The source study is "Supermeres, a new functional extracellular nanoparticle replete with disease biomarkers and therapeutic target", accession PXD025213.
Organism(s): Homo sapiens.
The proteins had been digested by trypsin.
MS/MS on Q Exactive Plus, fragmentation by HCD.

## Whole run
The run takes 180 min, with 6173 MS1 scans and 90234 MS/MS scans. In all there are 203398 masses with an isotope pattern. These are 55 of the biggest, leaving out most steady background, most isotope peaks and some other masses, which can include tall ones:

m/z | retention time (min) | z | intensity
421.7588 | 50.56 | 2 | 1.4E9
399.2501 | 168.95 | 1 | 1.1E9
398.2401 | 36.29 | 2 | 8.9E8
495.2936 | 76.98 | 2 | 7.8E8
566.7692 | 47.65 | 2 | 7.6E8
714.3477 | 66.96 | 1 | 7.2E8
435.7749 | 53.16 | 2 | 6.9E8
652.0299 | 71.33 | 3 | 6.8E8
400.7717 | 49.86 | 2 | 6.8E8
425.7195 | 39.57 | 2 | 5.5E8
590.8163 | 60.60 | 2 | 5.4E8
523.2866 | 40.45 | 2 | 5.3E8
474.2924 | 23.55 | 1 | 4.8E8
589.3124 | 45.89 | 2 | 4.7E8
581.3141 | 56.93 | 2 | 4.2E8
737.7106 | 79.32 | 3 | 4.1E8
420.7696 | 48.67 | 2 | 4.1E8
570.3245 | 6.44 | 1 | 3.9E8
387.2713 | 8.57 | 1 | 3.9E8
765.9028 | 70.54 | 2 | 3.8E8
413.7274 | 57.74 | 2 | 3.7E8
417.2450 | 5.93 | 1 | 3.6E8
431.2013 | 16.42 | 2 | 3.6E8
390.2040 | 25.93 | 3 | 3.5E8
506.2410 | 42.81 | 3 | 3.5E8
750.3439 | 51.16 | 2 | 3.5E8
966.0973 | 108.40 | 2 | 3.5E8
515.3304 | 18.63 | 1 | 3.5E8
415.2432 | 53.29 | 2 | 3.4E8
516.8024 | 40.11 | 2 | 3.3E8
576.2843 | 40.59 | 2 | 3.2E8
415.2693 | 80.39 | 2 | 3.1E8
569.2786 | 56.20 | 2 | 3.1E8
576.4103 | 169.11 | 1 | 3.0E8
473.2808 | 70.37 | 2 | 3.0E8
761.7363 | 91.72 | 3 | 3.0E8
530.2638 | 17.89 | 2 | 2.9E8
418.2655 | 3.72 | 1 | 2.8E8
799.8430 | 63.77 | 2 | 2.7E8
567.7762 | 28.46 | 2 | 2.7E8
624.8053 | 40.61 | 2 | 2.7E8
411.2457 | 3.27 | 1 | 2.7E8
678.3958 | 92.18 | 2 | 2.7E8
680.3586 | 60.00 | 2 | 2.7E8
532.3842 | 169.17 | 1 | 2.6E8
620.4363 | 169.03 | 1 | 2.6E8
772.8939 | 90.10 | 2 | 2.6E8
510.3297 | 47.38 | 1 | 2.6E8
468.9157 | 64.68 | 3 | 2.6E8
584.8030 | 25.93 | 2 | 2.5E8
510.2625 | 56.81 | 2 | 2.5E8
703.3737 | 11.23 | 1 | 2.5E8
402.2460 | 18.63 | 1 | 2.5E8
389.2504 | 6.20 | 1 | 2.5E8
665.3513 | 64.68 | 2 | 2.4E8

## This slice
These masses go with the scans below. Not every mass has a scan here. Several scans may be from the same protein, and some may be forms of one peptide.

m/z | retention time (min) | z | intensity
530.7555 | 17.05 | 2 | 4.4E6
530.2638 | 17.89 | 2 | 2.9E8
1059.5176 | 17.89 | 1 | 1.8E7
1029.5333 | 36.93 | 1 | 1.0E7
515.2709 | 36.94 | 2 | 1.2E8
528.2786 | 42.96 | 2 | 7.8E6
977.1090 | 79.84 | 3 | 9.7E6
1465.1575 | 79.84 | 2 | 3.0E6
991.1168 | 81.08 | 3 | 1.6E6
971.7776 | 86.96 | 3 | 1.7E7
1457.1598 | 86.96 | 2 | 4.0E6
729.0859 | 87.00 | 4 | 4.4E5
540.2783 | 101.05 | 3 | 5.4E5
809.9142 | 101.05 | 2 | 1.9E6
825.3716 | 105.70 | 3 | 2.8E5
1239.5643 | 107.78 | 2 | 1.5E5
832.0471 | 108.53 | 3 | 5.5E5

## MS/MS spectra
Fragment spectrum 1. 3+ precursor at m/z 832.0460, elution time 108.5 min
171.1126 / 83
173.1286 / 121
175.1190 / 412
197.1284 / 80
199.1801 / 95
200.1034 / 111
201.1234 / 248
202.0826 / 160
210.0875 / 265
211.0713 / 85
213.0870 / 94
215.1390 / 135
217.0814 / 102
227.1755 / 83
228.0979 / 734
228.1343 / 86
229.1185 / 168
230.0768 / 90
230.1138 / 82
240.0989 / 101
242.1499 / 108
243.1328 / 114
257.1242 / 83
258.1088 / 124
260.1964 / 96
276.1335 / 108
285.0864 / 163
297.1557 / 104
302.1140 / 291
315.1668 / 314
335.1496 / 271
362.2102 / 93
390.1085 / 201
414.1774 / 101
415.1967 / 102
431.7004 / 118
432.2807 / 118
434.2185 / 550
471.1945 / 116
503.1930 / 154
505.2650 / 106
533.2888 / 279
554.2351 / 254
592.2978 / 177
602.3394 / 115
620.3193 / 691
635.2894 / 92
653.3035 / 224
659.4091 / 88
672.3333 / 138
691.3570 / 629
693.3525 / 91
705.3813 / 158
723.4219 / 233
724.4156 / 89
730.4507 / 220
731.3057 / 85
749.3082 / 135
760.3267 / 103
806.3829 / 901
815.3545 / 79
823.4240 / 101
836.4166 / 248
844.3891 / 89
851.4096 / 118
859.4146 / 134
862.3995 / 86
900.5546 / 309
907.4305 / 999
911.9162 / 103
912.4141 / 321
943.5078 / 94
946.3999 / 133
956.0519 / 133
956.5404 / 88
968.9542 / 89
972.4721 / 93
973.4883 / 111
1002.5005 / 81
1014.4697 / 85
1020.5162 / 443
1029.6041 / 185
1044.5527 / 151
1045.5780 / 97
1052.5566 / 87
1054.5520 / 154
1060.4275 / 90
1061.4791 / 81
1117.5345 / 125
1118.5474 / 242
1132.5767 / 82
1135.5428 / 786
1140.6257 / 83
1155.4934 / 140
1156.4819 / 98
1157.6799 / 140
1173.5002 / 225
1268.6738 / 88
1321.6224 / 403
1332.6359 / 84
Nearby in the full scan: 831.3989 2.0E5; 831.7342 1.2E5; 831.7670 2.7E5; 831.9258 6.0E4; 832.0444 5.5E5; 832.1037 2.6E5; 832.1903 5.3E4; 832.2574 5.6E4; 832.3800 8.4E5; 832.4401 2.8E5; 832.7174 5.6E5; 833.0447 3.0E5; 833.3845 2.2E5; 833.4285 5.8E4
Match: (+42.01)-GQWGTVC(+57.02)DNLWDLTDASVVC(+57.02)R
Posterior probability: 40%
Alternative assignments: nothing close
Source protein: Galectin-3-binding protein (LGALS3BP, Q08380), if the peptide is right
Fragment matches:
y8+ 907.4305
y7+ 806.3829
y10+ 1135.5428
b2+ 228.0979
y5+ 620.3193
y6+ 691.3570
y3+ 434.2185
y9+ 1020.5162
y1+ 175.1190
y11+ 1321.6224
y15++ 912.4141
WD internal 302.1140
y4+ 533.2888
y2+ 335.1496
b2-H2O+ 210.0875
b5-H2O+ 554.2351
TV internal 201.1234
b10+ 1173.5002
b6-H2O+ 653.3035
C(+57.02)DN internal 390.1085
DL internal 229.1185
DN-CO internal 202.0826
C(+57.02)DNL internal 503.1930
b10-H2O+ 1155.4934
LT internal 215.1390
y10-H2O+ 1117.5345
TV-CO internal 173.1286
b4+ 471.1945
a2+ 200.1034
TD internal 217.0814
LWD internal 415.1967
b3+ 414.1774
b10-NH3+ 1156.4819
DN internal 230.0768
NL internal 228.1343
b2-NH3+ 211.0713
y9-H2O+ 1002.5005
LT-H2O internal 197.1284

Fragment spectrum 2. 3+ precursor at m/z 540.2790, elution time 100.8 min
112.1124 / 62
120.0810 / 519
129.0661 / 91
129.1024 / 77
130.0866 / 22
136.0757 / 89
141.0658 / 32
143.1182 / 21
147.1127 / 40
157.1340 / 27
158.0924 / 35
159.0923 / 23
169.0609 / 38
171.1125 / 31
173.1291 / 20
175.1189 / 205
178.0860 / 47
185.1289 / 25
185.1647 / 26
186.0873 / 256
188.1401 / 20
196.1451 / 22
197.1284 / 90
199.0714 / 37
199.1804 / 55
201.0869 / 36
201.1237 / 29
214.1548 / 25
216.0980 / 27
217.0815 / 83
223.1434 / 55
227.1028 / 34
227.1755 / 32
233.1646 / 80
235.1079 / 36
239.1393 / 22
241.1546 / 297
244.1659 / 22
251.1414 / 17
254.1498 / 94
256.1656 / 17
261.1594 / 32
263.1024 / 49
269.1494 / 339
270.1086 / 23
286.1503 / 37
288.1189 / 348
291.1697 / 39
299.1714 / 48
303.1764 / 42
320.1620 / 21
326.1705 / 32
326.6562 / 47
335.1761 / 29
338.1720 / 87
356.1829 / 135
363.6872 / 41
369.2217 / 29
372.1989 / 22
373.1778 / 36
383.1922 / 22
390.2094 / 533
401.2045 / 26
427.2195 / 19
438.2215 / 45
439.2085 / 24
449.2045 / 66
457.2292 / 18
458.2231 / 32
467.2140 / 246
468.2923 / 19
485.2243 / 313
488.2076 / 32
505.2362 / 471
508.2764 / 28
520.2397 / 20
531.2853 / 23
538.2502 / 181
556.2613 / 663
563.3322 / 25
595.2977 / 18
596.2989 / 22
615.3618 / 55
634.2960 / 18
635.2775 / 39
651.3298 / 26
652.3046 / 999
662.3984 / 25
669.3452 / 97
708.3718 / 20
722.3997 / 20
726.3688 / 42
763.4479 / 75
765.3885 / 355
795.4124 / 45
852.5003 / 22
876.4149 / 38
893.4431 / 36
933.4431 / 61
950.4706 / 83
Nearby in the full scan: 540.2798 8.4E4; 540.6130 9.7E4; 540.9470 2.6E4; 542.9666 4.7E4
Match: (+26.02)-ELSEALGQIFDSQR
Posterior probability: 90%
Alternative assignments: nothing close
Source protein: Galectin-3-binding protein (LGALS3BP, Q08380)
Fragment matches:
y5+ 652.3046
b5+ 556.2613
y3+ 390.2094
F immonium 120.0810
y4+ 505.2362
y6+ 765.3885
SEA internal 288.1189
b2+ 269.1494
b4+ 485.2243
a2+ 241.1546
GQ internal 186.0873
b4-H2O+ 467.2140
y1+ 175.1189
b5-H2O+ 538.2502
b3+ 356.1829
b6+ 669.3452
b3-H2O+ 338.1720
y8+ 950.4706
SE internal 217.0815
IF-CO internal 233.1646
y8-NH3+ 933.4431
FD internal 263.1024
LGQ internal 299.1714
y5++ 326.6562
y7-H2O++ 438.2215
y2+ 303.1764
b7+ 726.3688
y5-NH3+ 635.2775
y7-NH3+ 876.4149
y2-NH3+ 286.1503
SE-H2O internal 199.0714
FD-CO internal 235.1079
EA internal 201.0869
y7+ 893.4431
y1-NH3+ 158.0924
IF internal 261.1594
y4-NH3+ 488.2076
LG internal 171.1125
LS internal 201.1237
SQ internal 216.0980
AL-CO internal 157.1340
LSEA internal 401.2045
b6-H2O+ 651.3298
AL internal 185.1289
SEA-H2O internal 270.1086
y3-H2O+ 372.1989
LG-CO internal 143.1182
LS-CO internal 173.1291
y5-H2O+ 634.2960
a4+ 457.2292
b2-H2O+ 251.1414

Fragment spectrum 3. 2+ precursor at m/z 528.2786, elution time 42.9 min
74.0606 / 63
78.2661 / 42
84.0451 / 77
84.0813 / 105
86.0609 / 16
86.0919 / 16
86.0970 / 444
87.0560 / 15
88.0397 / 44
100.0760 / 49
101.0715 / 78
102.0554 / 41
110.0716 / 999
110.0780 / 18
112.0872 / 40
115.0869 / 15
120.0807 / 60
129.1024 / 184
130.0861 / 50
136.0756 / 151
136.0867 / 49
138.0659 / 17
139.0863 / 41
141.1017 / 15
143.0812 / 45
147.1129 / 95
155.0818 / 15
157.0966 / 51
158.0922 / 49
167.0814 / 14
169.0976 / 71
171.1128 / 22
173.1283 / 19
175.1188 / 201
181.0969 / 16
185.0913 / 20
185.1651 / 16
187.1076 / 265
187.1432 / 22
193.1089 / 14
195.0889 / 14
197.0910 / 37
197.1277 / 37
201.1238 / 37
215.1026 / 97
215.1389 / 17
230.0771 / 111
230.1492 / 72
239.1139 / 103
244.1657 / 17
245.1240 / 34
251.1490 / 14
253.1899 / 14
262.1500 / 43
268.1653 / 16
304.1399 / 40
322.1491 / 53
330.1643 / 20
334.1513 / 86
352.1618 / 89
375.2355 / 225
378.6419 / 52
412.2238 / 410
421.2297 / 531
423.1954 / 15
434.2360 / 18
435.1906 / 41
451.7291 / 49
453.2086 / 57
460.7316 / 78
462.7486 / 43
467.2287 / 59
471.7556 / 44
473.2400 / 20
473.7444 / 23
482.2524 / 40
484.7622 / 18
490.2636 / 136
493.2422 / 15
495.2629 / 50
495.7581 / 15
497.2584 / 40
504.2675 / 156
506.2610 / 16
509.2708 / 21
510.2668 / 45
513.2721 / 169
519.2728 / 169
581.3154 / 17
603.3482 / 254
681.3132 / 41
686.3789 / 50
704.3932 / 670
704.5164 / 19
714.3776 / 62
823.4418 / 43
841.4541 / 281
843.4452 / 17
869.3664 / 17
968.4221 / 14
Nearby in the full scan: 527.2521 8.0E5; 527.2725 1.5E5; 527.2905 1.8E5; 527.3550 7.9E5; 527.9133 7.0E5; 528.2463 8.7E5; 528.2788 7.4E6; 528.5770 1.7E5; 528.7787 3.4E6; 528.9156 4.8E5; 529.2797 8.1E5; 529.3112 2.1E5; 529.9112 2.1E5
Match: (+26.02)-STHTLDLSR
Posterior probability: 85%
Alternative assignments: nothing close
Source protein: Galectin-3-binding protein (LGALS3BP, Q08380)
Fragment matches:
H immonium 110.0716
y6+ 704.3932
y7++ 421.2297
L/I immonium 86.0970
y7-H2O++ 412.2238
y7+ 841.4541
a2+ 187.1076
y5+ 603.3482
y3+ 375.2355
y1+ 175.1188
p-H2O++ 519.2728
y4+ 490.2636
TH internal 239.1139
b2+ 215.1026
b3+ 352.1618
b3-H2O+ 334.1513
T immonium 74.0606
b4+ 453.2086
y6-H2O+ 686.3789
y1-NH3+ 158.0922
D immonium 88.0397
y8++ 471.7556
y8-H2O++ 462.7486
y2+ 262.1500
y7-H2O+ 823.4418
b6+ 681.3132
R-NH3 immonium 112.0872
LS internal 201.1238
b2-H2O+ 197.0910
TL-H2O internal 197.1277
y2-NH3+ 245.1240
TL-CO internal 187.1432
TLD internal 330.1643
y4-NH3+ 473.2400
LS-CO internal 173.1283
TL internal 215.1389
a1+ 86.0609

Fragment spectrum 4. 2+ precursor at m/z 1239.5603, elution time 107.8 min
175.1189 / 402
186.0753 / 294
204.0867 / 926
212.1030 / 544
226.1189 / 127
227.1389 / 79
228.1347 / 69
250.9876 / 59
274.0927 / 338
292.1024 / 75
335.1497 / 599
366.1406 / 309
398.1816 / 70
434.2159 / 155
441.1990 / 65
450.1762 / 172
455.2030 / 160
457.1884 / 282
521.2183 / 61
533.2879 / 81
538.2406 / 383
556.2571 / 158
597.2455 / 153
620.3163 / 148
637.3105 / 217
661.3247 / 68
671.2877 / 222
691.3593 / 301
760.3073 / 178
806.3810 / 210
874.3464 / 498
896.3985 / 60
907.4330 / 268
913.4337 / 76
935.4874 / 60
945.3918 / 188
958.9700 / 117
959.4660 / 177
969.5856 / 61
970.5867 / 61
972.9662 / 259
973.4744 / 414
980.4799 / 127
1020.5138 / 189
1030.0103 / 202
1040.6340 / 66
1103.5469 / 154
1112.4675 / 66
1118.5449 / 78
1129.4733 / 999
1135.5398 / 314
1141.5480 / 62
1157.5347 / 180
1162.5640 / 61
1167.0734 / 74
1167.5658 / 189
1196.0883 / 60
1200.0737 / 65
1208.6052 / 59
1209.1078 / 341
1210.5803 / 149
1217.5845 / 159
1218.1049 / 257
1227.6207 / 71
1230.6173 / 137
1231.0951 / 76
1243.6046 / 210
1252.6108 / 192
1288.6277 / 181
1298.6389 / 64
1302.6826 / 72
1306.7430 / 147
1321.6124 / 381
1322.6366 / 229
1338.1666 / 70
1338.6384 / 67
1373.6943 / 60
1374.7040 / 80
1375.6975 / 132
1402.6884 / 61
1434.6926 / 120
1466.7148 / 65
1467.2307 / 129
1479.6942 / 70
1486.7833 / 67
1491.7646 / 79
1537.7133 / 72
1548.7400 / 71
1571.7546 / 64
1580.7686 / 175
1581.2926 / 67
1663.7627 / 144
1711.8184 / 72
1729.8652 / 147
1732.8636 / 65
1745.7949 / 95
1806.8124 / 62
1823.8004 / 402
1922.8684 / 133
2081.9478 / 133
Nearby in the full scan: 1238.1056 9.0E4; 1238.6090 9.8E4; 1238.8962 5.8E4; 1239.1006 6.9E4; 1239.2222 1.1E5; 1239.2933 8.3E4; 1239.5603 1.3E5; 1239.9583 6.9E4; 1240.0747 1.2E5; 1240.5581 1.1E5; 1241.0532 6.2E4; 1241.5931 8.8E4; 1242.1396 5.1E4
Match: (+26.02)-GQWGTVC(+57.02)DNLWDLTDASVVC(+57.02)R
Posterior probability: 90%
Alternative assignments: nothing close
Source protein: Galectin-3-binding protein (LGALS3BP, Q08380)
Fragment matches:
y2+ 335.1497
b2+ 212.1030
y15+ 1823.8004
y1+ 175.1189
b5-H2O+ 538.2406
y11+ 1321.6124
y10+ 1135.5398
y6+ 691.3593
y8+ 907.4330
b6-H2O+ 637.3105
y7+ 806.3810
y9+ 1020.5138
b4+ 455.2030
b5+ 556.2571
y3+ 434.2159
y5+ 620.3163
y14+ 1663.7627
y16+ 1922.8684
y12+ 1434.6926
y4+ 533.2879
y13+ 1548.7400
b3+ 398.1816

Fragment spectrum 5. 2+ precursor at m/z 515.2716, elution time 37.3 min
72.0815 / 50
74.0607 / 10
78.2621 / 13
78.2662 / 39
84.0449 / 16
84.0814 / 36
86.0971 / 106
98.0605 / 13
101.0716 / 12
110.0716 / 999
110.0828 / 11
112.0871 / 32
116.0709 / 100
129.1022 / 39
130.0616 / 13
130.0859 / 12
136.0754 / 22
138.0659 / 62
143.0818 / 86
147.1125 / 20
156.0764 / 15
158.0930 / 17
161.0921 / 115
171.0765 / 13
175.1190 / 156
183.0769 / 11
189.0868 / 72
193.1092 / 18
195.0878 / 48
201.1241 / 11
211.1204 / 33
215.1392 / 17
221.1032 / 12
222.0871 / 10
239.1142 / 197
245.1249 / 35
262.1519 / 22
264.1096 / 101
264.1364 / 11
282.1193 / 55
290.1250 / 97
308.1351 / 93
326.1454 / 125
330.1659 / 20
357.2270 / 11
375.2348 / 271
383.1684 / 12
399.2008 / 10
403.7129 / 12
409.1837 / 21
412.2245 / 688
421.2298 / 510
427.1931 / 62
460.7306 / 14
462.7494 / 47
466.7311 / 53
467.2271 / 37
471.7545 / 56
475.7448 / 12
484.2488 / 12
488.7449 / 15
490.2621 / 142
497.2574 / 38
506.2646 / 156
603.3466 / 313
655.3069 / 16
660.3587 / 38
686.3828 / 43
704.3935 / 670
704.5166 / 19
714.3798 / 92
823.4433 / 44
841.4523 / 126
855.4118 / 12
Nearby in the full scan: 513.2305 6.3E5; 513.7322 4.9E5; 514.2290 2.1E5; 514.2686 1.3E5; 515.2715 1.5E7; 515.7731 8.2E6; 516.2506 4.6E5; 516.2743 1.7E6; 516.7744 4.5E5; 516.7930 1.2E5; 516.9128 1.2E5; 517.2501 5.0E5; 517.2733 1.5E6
Relative to scan 3, this peptide measures about 26.01 Da lighter. Shared peaks include scan 3's y2+, y3+, y4+, y5+, y6+, y7+, y7++ and y8++. Shifted by that mass: that scan's b2+ to 189.0868, b3+ to 326.1454, b4+ to 427.1931, b6+ to 655.3069.
Match: STHTLDLSR
Posterior probability: 99%
Alternative assignments: nothing close
Source protein: Galectin-3-binding protein (LGALS3BP, Q08380)
Fragment matches:
H immonium 110.0716
y7-H2O++ 412.2245
y6+ 704.3935
y7++ 421.2298
y5+ 603.3466
y3+ 375.2348
TH internal 239.1142
y1+ 175.1190
p-H2O++ 506.2646
y4+ 490.2621
y7+ 841.4523
b3+ 326.1454
a2+ 161.0921
L/I immonium 86.0971
b3-H2O+ 308.1351
b2+ 189.0868
b4+ 427.1931
y8++ 471.7545
y8-H2O++ 462.7494
y7-H2O+ 823.4433
y6-H2O+ 686.3828
HTLD internal 467.2271
y2-NH3+ 245.1249
TH-CO internal 211.1204
R-NH3 immonium 112.0871
y2+ 262.1519
b4-H2O+ 409.1837
TLD internal 330.1659
y1-NH3+ 158.0930
TL internal 215.1392
b6+ 655.3069
b2-H2O+ 171.0765
TH-H2O internal 221.1032
y3-H2O+ 357.2270
LS internal 201.1241
T immonium 74.0607
a4+ 399.2008

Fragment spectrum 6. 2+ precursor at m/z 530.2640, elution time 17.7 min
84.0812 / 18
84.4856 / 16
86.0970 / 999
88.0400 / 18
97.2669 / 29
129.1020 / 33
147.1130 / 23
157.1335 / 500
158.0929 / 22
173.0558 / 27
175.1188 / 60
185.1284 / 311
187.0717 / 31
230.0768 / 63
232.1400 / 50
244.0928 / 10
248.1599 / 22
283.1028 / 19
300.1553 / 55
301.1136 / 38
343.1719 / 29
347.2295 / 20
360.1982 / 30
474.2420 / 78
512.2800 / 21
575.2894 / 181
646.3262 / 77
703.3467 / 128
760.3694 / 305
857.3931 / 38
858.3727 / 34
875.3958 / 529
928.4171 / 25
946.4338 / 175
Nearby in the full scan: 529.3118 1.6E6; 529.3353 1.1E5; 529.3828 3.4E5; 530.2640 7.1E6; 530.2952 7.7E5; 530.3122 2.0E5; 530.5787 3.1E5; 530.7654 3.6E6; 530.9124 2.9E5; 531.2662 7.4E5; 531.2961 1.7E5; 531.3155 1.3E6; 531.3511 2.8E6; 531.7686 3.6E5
Match: LADGGATNQGR
Posterior probability: 99%
Alternative assignments: nothing close
Source protein: Galectin-3-binding protein (LGALS3BP, Q08380)
Fragment matches:
L/I immonium 86.0970
y9+ 875.3958
a2+ 157.1335
b2+ 185.1284
y8+ 760.3694
y5+ 575.2894
y10+ 946.4338
y7+ 703.3467
y4+ 474.2420
y6+ 646.3262
DGG internal 230.0768
y1+ 175.1188
b3+ 300.1553
y2+ 232.1400
ADGG internal 301.1136
y9-H2O+ 857.3931
y9-NH3+ 858.3727
AD internal 187.0717
y3+ 360.1982
y3-NH3+ 343.1719
DG internal 173.0558
y10-H2O+ 928.4171
y1-NH3+ 158.0929
D immonium 88.0400
ADG internal 244.0928

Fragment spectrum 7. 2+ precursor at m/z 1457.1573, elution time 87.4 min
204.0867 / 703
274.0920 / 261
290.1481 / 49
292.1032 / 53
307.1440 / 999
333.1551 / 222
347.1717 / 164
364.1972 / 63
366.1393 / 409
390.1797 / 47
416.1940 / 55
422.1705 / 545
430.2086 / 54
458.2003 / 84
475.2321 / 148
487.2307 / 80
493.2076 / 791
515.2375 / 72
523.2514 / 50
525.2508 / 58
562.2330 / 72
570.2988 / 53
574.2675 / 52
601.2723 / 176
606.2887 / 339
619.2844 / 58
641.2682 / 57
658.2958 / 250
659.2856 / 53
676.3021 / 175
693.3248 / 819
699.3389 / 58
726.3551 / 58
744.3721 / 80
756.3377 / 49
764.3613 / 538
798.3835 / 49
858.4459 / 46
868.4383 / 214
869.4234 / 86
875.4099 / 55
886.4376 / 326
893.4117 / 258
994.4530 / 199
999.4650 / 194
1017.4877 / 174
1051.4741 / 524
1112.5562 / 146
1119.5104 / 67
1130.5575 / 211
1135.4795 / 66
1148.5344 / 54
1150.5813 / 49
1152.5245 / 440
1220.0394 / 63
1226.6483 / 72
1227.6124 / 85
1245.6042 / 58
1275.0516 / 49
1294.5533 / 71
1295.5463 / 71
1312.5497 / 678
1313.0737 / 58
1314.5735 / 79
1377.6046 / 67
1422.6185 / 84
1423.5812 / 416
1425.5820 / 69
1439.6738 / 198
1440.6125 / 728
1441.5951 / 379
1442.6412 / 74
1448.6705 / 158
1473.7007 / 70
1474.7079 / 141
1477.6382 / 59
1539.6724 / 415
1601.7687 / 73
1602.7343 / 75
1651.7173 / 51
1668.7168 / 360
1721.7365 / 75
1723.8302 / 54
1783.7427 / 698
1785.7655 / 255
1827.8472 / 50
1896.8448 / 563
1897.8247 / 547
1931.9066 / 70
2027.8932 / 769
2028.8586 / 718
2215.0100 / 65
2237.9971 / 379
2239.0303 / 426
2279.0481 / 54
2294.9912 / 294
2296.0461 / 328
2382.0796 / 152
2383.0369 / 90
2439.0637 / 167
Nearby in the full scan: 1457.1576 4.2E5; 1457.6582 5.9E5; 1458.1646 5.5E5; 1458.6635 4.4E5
Match: AAFGQGSGPIMLDEVQC(+57.02)TGTEASLADC(+57.02)K
Posterior probability: 99%
Alternative assignments: nothing close
Source protein: Galectin-3-binding protein (LGALS3BP, Q08380)
Fragment matches:
y2+ 307.1440
y6+ 693.3248
y4+ 493.2076
y18+ 2027.8932
y13+ 1440.6125
y16+ 1783.7427
y12+ 1312.5497
y17+ 1896.8448
y3+ 422.1705
y7+ 764.3613
y10+ 1051.4741
y11+ 1152.5245
y13-NH3+ 1423.5812
y14+ 1539.6724
y20+ 2237.9971
y15+ 1668.7168
y5+ 606.2887
b10+ 886.4376
y21+ 2294.9912
y8+ 893.4117
b8-H2O+ 658.2958
FGQ internal 333.1551
b10-H2O+ 868.4383
b12+ 1130.5575
y9+ 994.4530
b11-H2O+ 999.4650
b7-H2O+ 601.2723
b8+ 676.3021
b11+ 1017.4877
y23+ 2439.0637
b4+ 347.1717
p-NH3++ 1448.6705
y22+ 2382.0796
b5+ 475.2321
b12-H2O+ 1112.5562
b10-NH3+ 869.4234
b5-NH3+ 458.2003
y13-H2O+ 1422.6185
b16+ 1601.7687
y12-NH3+ 1295.5463
y12-H2O+ 1294.5533
b15+ 1473.7007
y26-NH3++ 1377.6046
y20++ 1119.5104
y11-NH3+ 1135.4795
y23++ 1220.0394
b7+ 619.2844
PIMLDE internal 699.3389
b13+ 1245.6042
y8-H2O+ 875.4099
PIMLD internal 570.2988
b8-NH3+ 659.2856
y15-NH3+ 1651.7173
b3+ 290.1481
b9-NH3+ 756.3377
y24-H2O++ 1275.0516
FGQG internal 390.1797
a10+ 858.4459

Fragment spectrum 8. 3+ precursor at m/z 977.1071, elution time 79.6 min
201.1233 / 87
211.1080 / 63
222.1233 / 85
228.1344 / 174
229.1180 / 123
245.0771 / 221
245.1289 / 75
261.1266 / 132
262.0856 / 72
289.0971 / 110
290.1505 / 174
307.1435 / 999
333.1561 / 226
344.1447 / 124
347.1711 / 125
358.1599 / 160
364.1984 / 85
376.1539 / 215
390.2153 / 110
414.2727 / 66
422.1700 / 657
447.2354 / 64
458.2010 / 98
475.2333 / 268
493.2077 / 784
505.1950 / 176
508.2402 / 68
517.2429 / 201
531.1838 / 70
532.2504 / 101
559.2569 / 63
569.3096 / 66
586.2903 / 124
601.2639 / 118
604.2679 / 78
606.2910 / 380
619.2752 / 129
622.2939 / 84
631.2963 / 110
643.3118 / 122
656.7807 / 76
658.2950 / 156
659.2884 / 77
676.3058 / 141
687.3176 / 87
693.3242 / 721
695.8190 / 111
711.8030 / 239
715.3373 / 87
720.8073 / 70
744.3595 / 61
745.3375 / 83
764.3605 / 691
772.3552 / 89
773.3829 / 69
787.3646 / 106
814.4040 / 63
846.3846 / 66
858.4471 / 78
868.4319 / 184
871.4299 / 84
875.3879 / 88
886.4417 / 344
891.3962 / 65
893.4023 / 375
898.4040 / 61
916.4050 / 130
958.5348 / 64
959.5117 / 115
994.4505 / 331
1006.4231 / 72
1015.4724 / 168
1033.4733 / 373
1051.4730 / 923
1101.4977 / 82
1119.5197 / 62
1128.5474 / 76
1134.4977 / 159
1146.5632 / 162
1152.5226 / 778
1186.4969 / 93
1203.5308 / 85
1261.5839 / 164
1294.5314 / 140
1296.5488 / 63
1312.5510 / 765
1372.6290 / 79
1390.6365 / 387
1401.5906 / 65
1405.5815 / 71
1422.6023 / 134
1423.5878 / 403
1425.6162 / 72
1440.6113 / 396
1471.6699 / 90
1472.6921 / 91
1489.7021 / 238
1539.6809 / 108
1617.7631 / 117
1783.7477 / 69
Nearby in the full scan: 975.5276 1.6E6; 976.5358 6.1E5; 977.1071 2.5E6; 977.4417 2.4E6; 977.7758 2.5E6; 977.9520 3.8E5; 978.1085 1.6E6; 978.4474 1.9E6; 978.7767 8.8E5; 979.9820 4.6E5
Relative to scan 7, this peptide measures about 16.00 Da heavier. The peaks in common include scan 7's y8+, y9+, y10+, y11+, y12+, y13+, y14+ and y16+. Shifted by that mass: scan 7's b11+ to 1033.4733, b12+ to 1146.5632, b13+ to 1261.5839, b15+ to 1489.7021, b16+ to 1617.7631.
Match: AAFGQGSGPIM(+15.99)LDEVQC(+57.02)TGTEASLADC(+57.02)K
Posterior probability: 99%
Alternative assignments: nothing close
Source protein: Galectin-3-binding protein (LGALS3BP, Q08380)
Fragment matches:
y2+ 307.1435
y10+ 1051.4730
y4+ 493.2077
y11+ 1152.5226
y12+ 1312.5510
y6+ 693.3242
y7+ 764.3605
y3+ 422.1700
y13-NH3+ 1423.5878
y13+ 1440.6113
b14+ 1390.6365
y5+ 606.2910
y8+ 893.4023
b11+ 1033.4733
b10+ 886.4417
y9+ 994.4505
b5+ 475.2333
y13-H2O++ 711.8030
b15+ 1489.7021
FGQ internal 333.1561
DE internal 245.0771
M(+15.99)LD internal 376.1539
b10-H2O+ 868.4319
M(+15.99)LDE internal 505.1950
b3+ 290.1505
VQ internal 228.1344
b11-H2O+ 1015.4724
b13+ 1261.5839
b12+ 1146.5632
LDE internal 358.1599
b8-H2O+ 658.2950
b8+ 676.3058
y12-H2O+ 1294.5314
y13-H2O+ 1422.6023
IM(+15.99) internal 261.1266
b4+ 347.1711
DEV internal 344.1447
PIM(+15.99)LD internal 586.2903
LD internal 229.1180
b16+ 1617.7631
QC(+57.02) internal 289.0971
y14+ 1539.6809
b6+ 532.2504
b5-NH3+ 458.2010
y8-H2O+ 875.3879
PIM(+15.99)LDE internal 715.3373
SL internal 201.1233
b14-H2O+ 1372.6290
a10+ 858.4471
y12++ 656.7807
b12-H2O+ 1128.5474
C(+57.02)T internal 262.0856
y13++ 720.8073
y16+ 1783.7477
a5+ 447.2354

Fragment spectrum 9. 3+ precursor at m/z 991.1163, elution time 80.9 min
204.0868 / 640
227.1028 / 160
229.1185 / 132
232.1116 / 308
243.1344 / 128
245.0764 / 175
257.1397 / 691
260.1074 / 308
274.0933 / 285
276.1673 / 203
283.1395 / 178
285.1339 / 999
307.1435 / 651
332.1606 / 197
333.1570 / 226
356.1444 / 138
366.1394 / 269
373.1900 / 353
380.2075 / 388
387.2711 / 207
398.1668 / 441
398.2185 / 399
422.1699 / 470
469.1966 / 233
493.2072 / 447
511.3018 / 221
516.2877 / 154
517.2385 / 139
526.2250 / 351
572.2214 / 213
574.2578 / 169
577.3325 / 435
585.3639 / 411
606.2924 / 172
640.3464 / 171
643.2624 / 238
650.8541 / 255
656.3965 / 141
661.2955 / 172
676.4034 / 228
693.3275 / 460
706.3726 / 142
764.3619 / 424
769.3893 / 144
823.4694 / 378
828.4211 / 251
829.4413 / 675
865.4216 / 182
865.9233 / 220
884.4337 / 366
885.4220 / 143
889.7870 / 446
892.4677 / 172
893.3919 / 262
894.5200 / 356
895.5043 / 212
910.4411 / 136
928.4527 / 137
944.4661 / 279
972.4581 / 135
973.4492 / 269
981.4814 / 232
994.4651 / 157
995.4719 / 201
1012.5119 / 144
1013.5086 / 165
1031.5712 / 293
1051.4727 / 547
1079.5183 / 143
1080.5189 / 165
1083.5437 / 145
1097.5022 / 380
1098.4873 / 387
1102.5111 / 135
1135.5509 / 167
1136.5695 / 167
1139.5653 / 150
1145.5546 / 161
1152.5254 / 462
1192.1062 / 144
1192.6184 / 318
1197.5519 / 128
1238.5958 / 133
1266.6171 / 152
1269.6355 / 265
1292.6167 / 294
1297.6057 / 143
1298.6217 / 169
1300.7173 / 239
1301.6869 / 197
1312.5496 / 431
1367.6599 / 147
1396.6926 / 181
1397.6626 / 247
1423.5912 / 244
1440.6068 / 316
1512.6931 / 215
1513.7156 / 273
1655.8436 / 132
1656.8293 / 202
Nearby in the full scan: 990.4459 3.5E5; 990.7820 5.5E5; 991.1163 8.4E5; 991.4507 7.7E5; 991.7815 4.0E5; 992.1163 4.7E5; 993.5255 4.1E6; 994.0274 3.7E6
Compared with scan 8, the neutral mass is about 42.03 Da heavier. Recurring here: that scan's y4+, y5+, y6+, y7+, y10+, y11+, y12+ and y13+. Moved by the same mass: scan 8's b10+ to 928.4527.
Match: (+42.01)-AAFGQGSGPIM(+15.99)LDEVQC(+57.02)TGTEASLADC(+57.02)K
Posterior probability: 80%
Alternative assignments: nothing close
Source protein: Galectin-3-binding protein (LGALS3BP, Q08380), if the peptide is right
Fragment matches:
y2+ 307.1435
y10+ 1051.4727
y3+ 422.1699
y11+ 1152.5254
y6+ 693.3275
y4+ 493.2072
y12+ 1312.5496
y7+ 764.3619
y13+ 1440.6068
y13-NH3+ 1423.5912
FGQ internal 333.1570
b3+ 332.1606
b7+ 661.2955
y5+ 606.2924
b6+ 574.2578
b5+ 517.2385
b10+ 928.4527
b10-H2O+ 910.4411

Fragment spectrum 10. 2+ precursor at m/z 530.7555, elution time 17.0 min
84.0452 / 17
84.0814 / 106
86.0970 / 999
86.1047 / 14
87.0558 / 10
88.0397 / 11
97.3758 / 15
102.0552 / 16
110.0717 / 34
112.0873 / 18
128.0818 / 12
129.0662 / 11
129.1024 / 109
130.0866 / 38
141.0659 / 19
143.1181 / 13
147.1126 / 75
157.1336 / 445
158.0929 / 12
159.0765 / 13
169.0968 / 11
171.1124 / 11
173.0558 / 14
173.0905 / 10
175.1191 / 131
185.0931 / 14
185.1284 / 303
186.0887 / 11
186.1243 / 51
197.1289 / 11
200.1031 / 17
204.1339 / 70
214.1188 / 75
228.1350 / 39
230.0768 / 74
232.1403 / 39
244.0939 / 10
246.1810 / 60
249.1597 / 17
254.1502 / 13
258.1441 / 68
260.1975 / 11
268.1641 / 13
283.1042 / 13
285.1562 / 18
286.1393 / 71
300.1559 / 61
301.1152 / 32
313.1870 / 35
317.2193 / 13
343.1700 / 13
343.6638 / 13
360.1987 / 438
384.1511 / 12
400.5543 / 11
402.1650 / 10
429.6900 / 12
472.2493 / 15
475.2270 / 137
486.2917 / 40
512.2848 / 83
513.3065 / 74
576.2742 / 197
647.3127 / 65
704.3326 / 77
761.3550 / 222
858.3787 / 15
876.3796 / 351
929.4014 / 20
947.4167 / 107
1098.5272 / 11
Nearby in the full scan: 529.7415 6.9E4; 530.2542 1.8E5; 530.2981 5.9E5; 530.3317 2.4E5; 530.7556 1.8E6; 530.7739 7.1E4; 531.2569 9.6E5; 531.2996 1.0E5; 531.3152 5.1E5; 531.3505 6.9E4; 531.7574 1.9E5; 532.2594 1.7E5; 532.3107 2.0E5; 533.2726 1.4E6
Compared with scan 6, the neutral mass is about 0.98 Da heavier. Recurring here: that scan's b2+, b3+, y1+, y2+ and y3+. Shifted by that mass: that scan's y4+ to 475.2270, y5+ to 576.2742, y6+ to 647.3127, y7+ to 704.3326, y8+ to 761.3550.
Match: LADGGATN(+0.98)QGR
Posterior probability: 98%
Alternative assignments: nothing close
Source protein: Galectin-3-binding protein (LGALS3BP, Q08380)
Fragment matches:
L/I immonium 86.0970
a2+ 157.1336
y3+ 360.1987
y9+ 876.3796
b2+ 185.1284
y8+ 761.3550
y5+ 576.2742
y4+ 475.2270
y1+ 175.1191
y10+ 947.4167
y7+ 704.3326
DGG internal 230.0768
y6+ 647.3127
b3+ 300.1559
y2+ 232.1403
N(+0.98)QG internal 301.1152
y10-H2O+ 929.4014
R-NH3 immonium 112.0873
Q-NH3 immonium 84.0452
y9-H2O+ 858.3787
DG internal 173.0558
y3-NH3+ 343.1700
y7-H2O++ 343.6638
y9-H2O++ 429.6900
y1-NH3+ 158.0929
D immonium 88.0397
QG internal 186.0887
GA internal 129.0662
TN(+0.98)QG internal 402.1650
N(+0.98)Q internal 244.0939
AT internal 173.0905

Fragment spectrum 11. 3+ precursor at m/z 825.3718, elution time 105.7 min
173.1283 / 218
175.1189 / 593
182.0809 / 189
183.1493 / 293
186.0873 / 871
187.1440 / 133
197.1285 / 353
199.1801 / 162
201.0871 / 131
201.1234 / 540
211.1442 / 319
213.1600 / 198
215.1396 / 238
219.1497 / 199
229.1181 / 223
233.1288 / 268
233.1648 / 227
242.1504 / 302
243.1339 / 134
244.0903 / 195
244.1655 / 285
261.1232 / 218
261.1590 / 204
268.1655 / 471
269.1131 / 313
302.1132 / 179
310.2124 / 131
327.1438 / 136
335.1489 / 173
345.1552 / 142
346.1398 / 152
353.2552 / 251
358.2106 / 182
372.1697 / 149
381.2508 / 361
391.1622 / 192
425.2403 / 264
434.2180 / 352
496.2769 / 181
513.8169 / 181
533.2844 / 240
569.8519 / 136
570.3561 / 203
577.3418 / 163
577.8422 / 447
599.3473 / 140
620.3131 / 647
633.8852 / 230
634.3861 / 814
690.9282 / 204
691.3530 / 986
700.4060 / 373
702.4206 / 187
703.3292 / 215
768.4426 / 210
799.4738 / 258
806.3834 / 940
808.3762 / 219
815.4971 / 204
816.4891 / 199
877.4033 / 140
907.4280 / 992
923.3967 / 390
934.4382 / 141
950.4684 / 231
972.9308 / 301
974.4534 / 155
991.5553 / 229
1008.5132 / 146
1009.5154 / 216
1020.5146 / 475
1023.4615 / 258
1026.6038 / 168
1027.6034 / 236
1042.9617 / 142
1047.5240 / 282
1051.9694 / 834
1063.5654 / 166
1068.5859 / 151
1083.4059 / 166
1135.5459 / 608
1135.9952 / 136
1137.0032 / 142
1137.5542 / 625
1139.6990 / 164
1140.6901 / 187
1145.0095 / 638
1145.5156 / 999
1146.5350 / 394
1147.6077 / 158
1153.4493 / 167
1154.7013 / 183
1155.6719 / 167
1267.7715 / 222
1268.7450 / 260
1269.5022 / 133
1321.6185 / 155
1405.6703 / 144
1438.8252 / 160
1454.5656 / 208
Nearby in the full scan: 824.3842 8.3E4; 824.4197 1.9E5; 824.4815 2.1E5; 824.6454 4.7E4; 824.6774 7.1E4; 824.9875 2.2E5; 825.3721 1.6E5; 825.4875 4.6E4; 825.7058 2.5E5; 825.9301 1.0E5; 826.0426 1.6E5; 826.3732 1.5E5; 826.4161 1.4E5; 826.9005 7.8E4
Relative to scan 4, the neutral mass is about 4.01 Da lighter. Recurring here: that scan's y4+, y5+, y6+, y7+, y8+, y9+, y10+ and y11+.
Match: GQWGTVC(+57.02)DNLWDLTDASVVC(+57.02)R with a sodium ion in place of a proton (+21.982 Da); the site is not settled
Posterior probability: 90%
Alternative assignments: nothing close
Source protein: Galectin-3-binding protein (LGALS3BP, Q08380)
Fragment matches:
y19++ isotope 1145.5156
y8+ 907.4280
y6+ 691.3530
y7+ 806.3834
b2+ 186.0873
y18++ 1051.9694
y5+ 620.3131
y19++ 1145.0095
y10+ 1135.5459
y1+ 175.1189
y9+ 1020.5146
y15++ 923.3967
y3+ 434.2180
y16++ 972.9308
y17++ 1023.4615
y4+ 533.2844
b12+ 1454.5656
y2+ 335.1489
y11+ 1321.6185
b3+ 372.1697
WGT internal 345.1552
y18-H2O++ 1042.9617
y19-H2O++ 1135.9952
WGT-H2O internal 327.1438

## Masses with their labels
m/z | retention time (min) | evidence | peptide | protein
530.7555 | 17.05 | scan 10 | LADGGATN(+0.98)QGR | LGALS3BP
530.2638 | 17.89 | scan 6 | LADGGATNQGR | LGALS3BP
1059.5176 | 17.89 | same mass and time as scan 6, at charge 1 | LADGGATNQGR | LGALS3BP
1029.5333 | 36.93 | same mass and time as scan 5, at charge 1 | STHTLDLSR | LGALS3BP
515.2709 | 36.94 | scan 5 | STHTLDLSR | LGALS3BP
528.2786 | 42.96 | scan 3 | (+26.02)-STHTLDLSR | LGALS3BP
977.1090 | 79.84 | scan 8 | AAFGQGSGPIM(+15.99)LDEVQC(+57.02)TGTEASLADC(+57.02)K | LGALS3BP
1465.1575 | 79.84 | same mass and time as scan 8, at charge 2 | AAFGQGSGPIM(+15.99)LDEVQC(+57.02)TGTEASLADC(+57.02)K | LGALS3BP
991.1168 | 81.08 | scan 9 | (+42.01)-AAFGQGSGPIM(+15.99)LDEVQC(+57.02)TGTEASLADC(+57.02)K (uncertain) | LGALS3BP, if the peptide is right
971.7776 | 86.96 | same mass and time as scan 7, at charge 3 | AAFGQGSGPIMLDEVQC(+57.02)TGTEASLADC(+57.02)K | LGALS3BP
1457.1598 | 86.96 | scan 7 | AAFGQGSGPIMLDEVQC(+57.02)TGTEASLADC(+57.02)K | LGALS3BP
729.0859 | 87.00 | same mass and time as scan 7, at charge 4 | AAFGQGSGPIMLDEVQC(+57.02)TGTEASLADC(+57.02)K | LGALS3BP
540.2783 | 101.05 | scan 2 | (+26.02)-ELSEALGQIFDSQR | LGALS3BP
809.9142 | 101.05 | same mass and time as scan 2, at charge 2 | (+26.02)-ELSEALGQIFDSQR | LGALS3BP
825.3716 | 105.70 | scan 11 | GQWGTVC(+57.02)DNLWDLTDASVVC(+57.02)R with a sodium ion in place of a proton (+21.982 Da) (unlocalised) | LGALS3BP
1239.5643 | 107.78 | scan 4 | (+26.02)-GQWGTVC(+57.02)DNLWDLTDASVVC(+57.02)R | LGALS3BP
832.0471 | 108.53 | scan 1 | (+42.01)-GQWGTVC(+57.02)DNLWDLTDASVVC(+57.02)R (only a guess) | LGALS3BP, if the peptide is right

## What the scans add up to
- Scans 2, 3, 4, 5, 6, 7, 8, 10 and 11: 5 peptides of Galectin-3-binding protein (LGALS3BP, Q08380). These scans cover residues 26-36, 43-63, 77-104 and 129-151 of its 585 residues. Scans 1 and 9 may belong here too.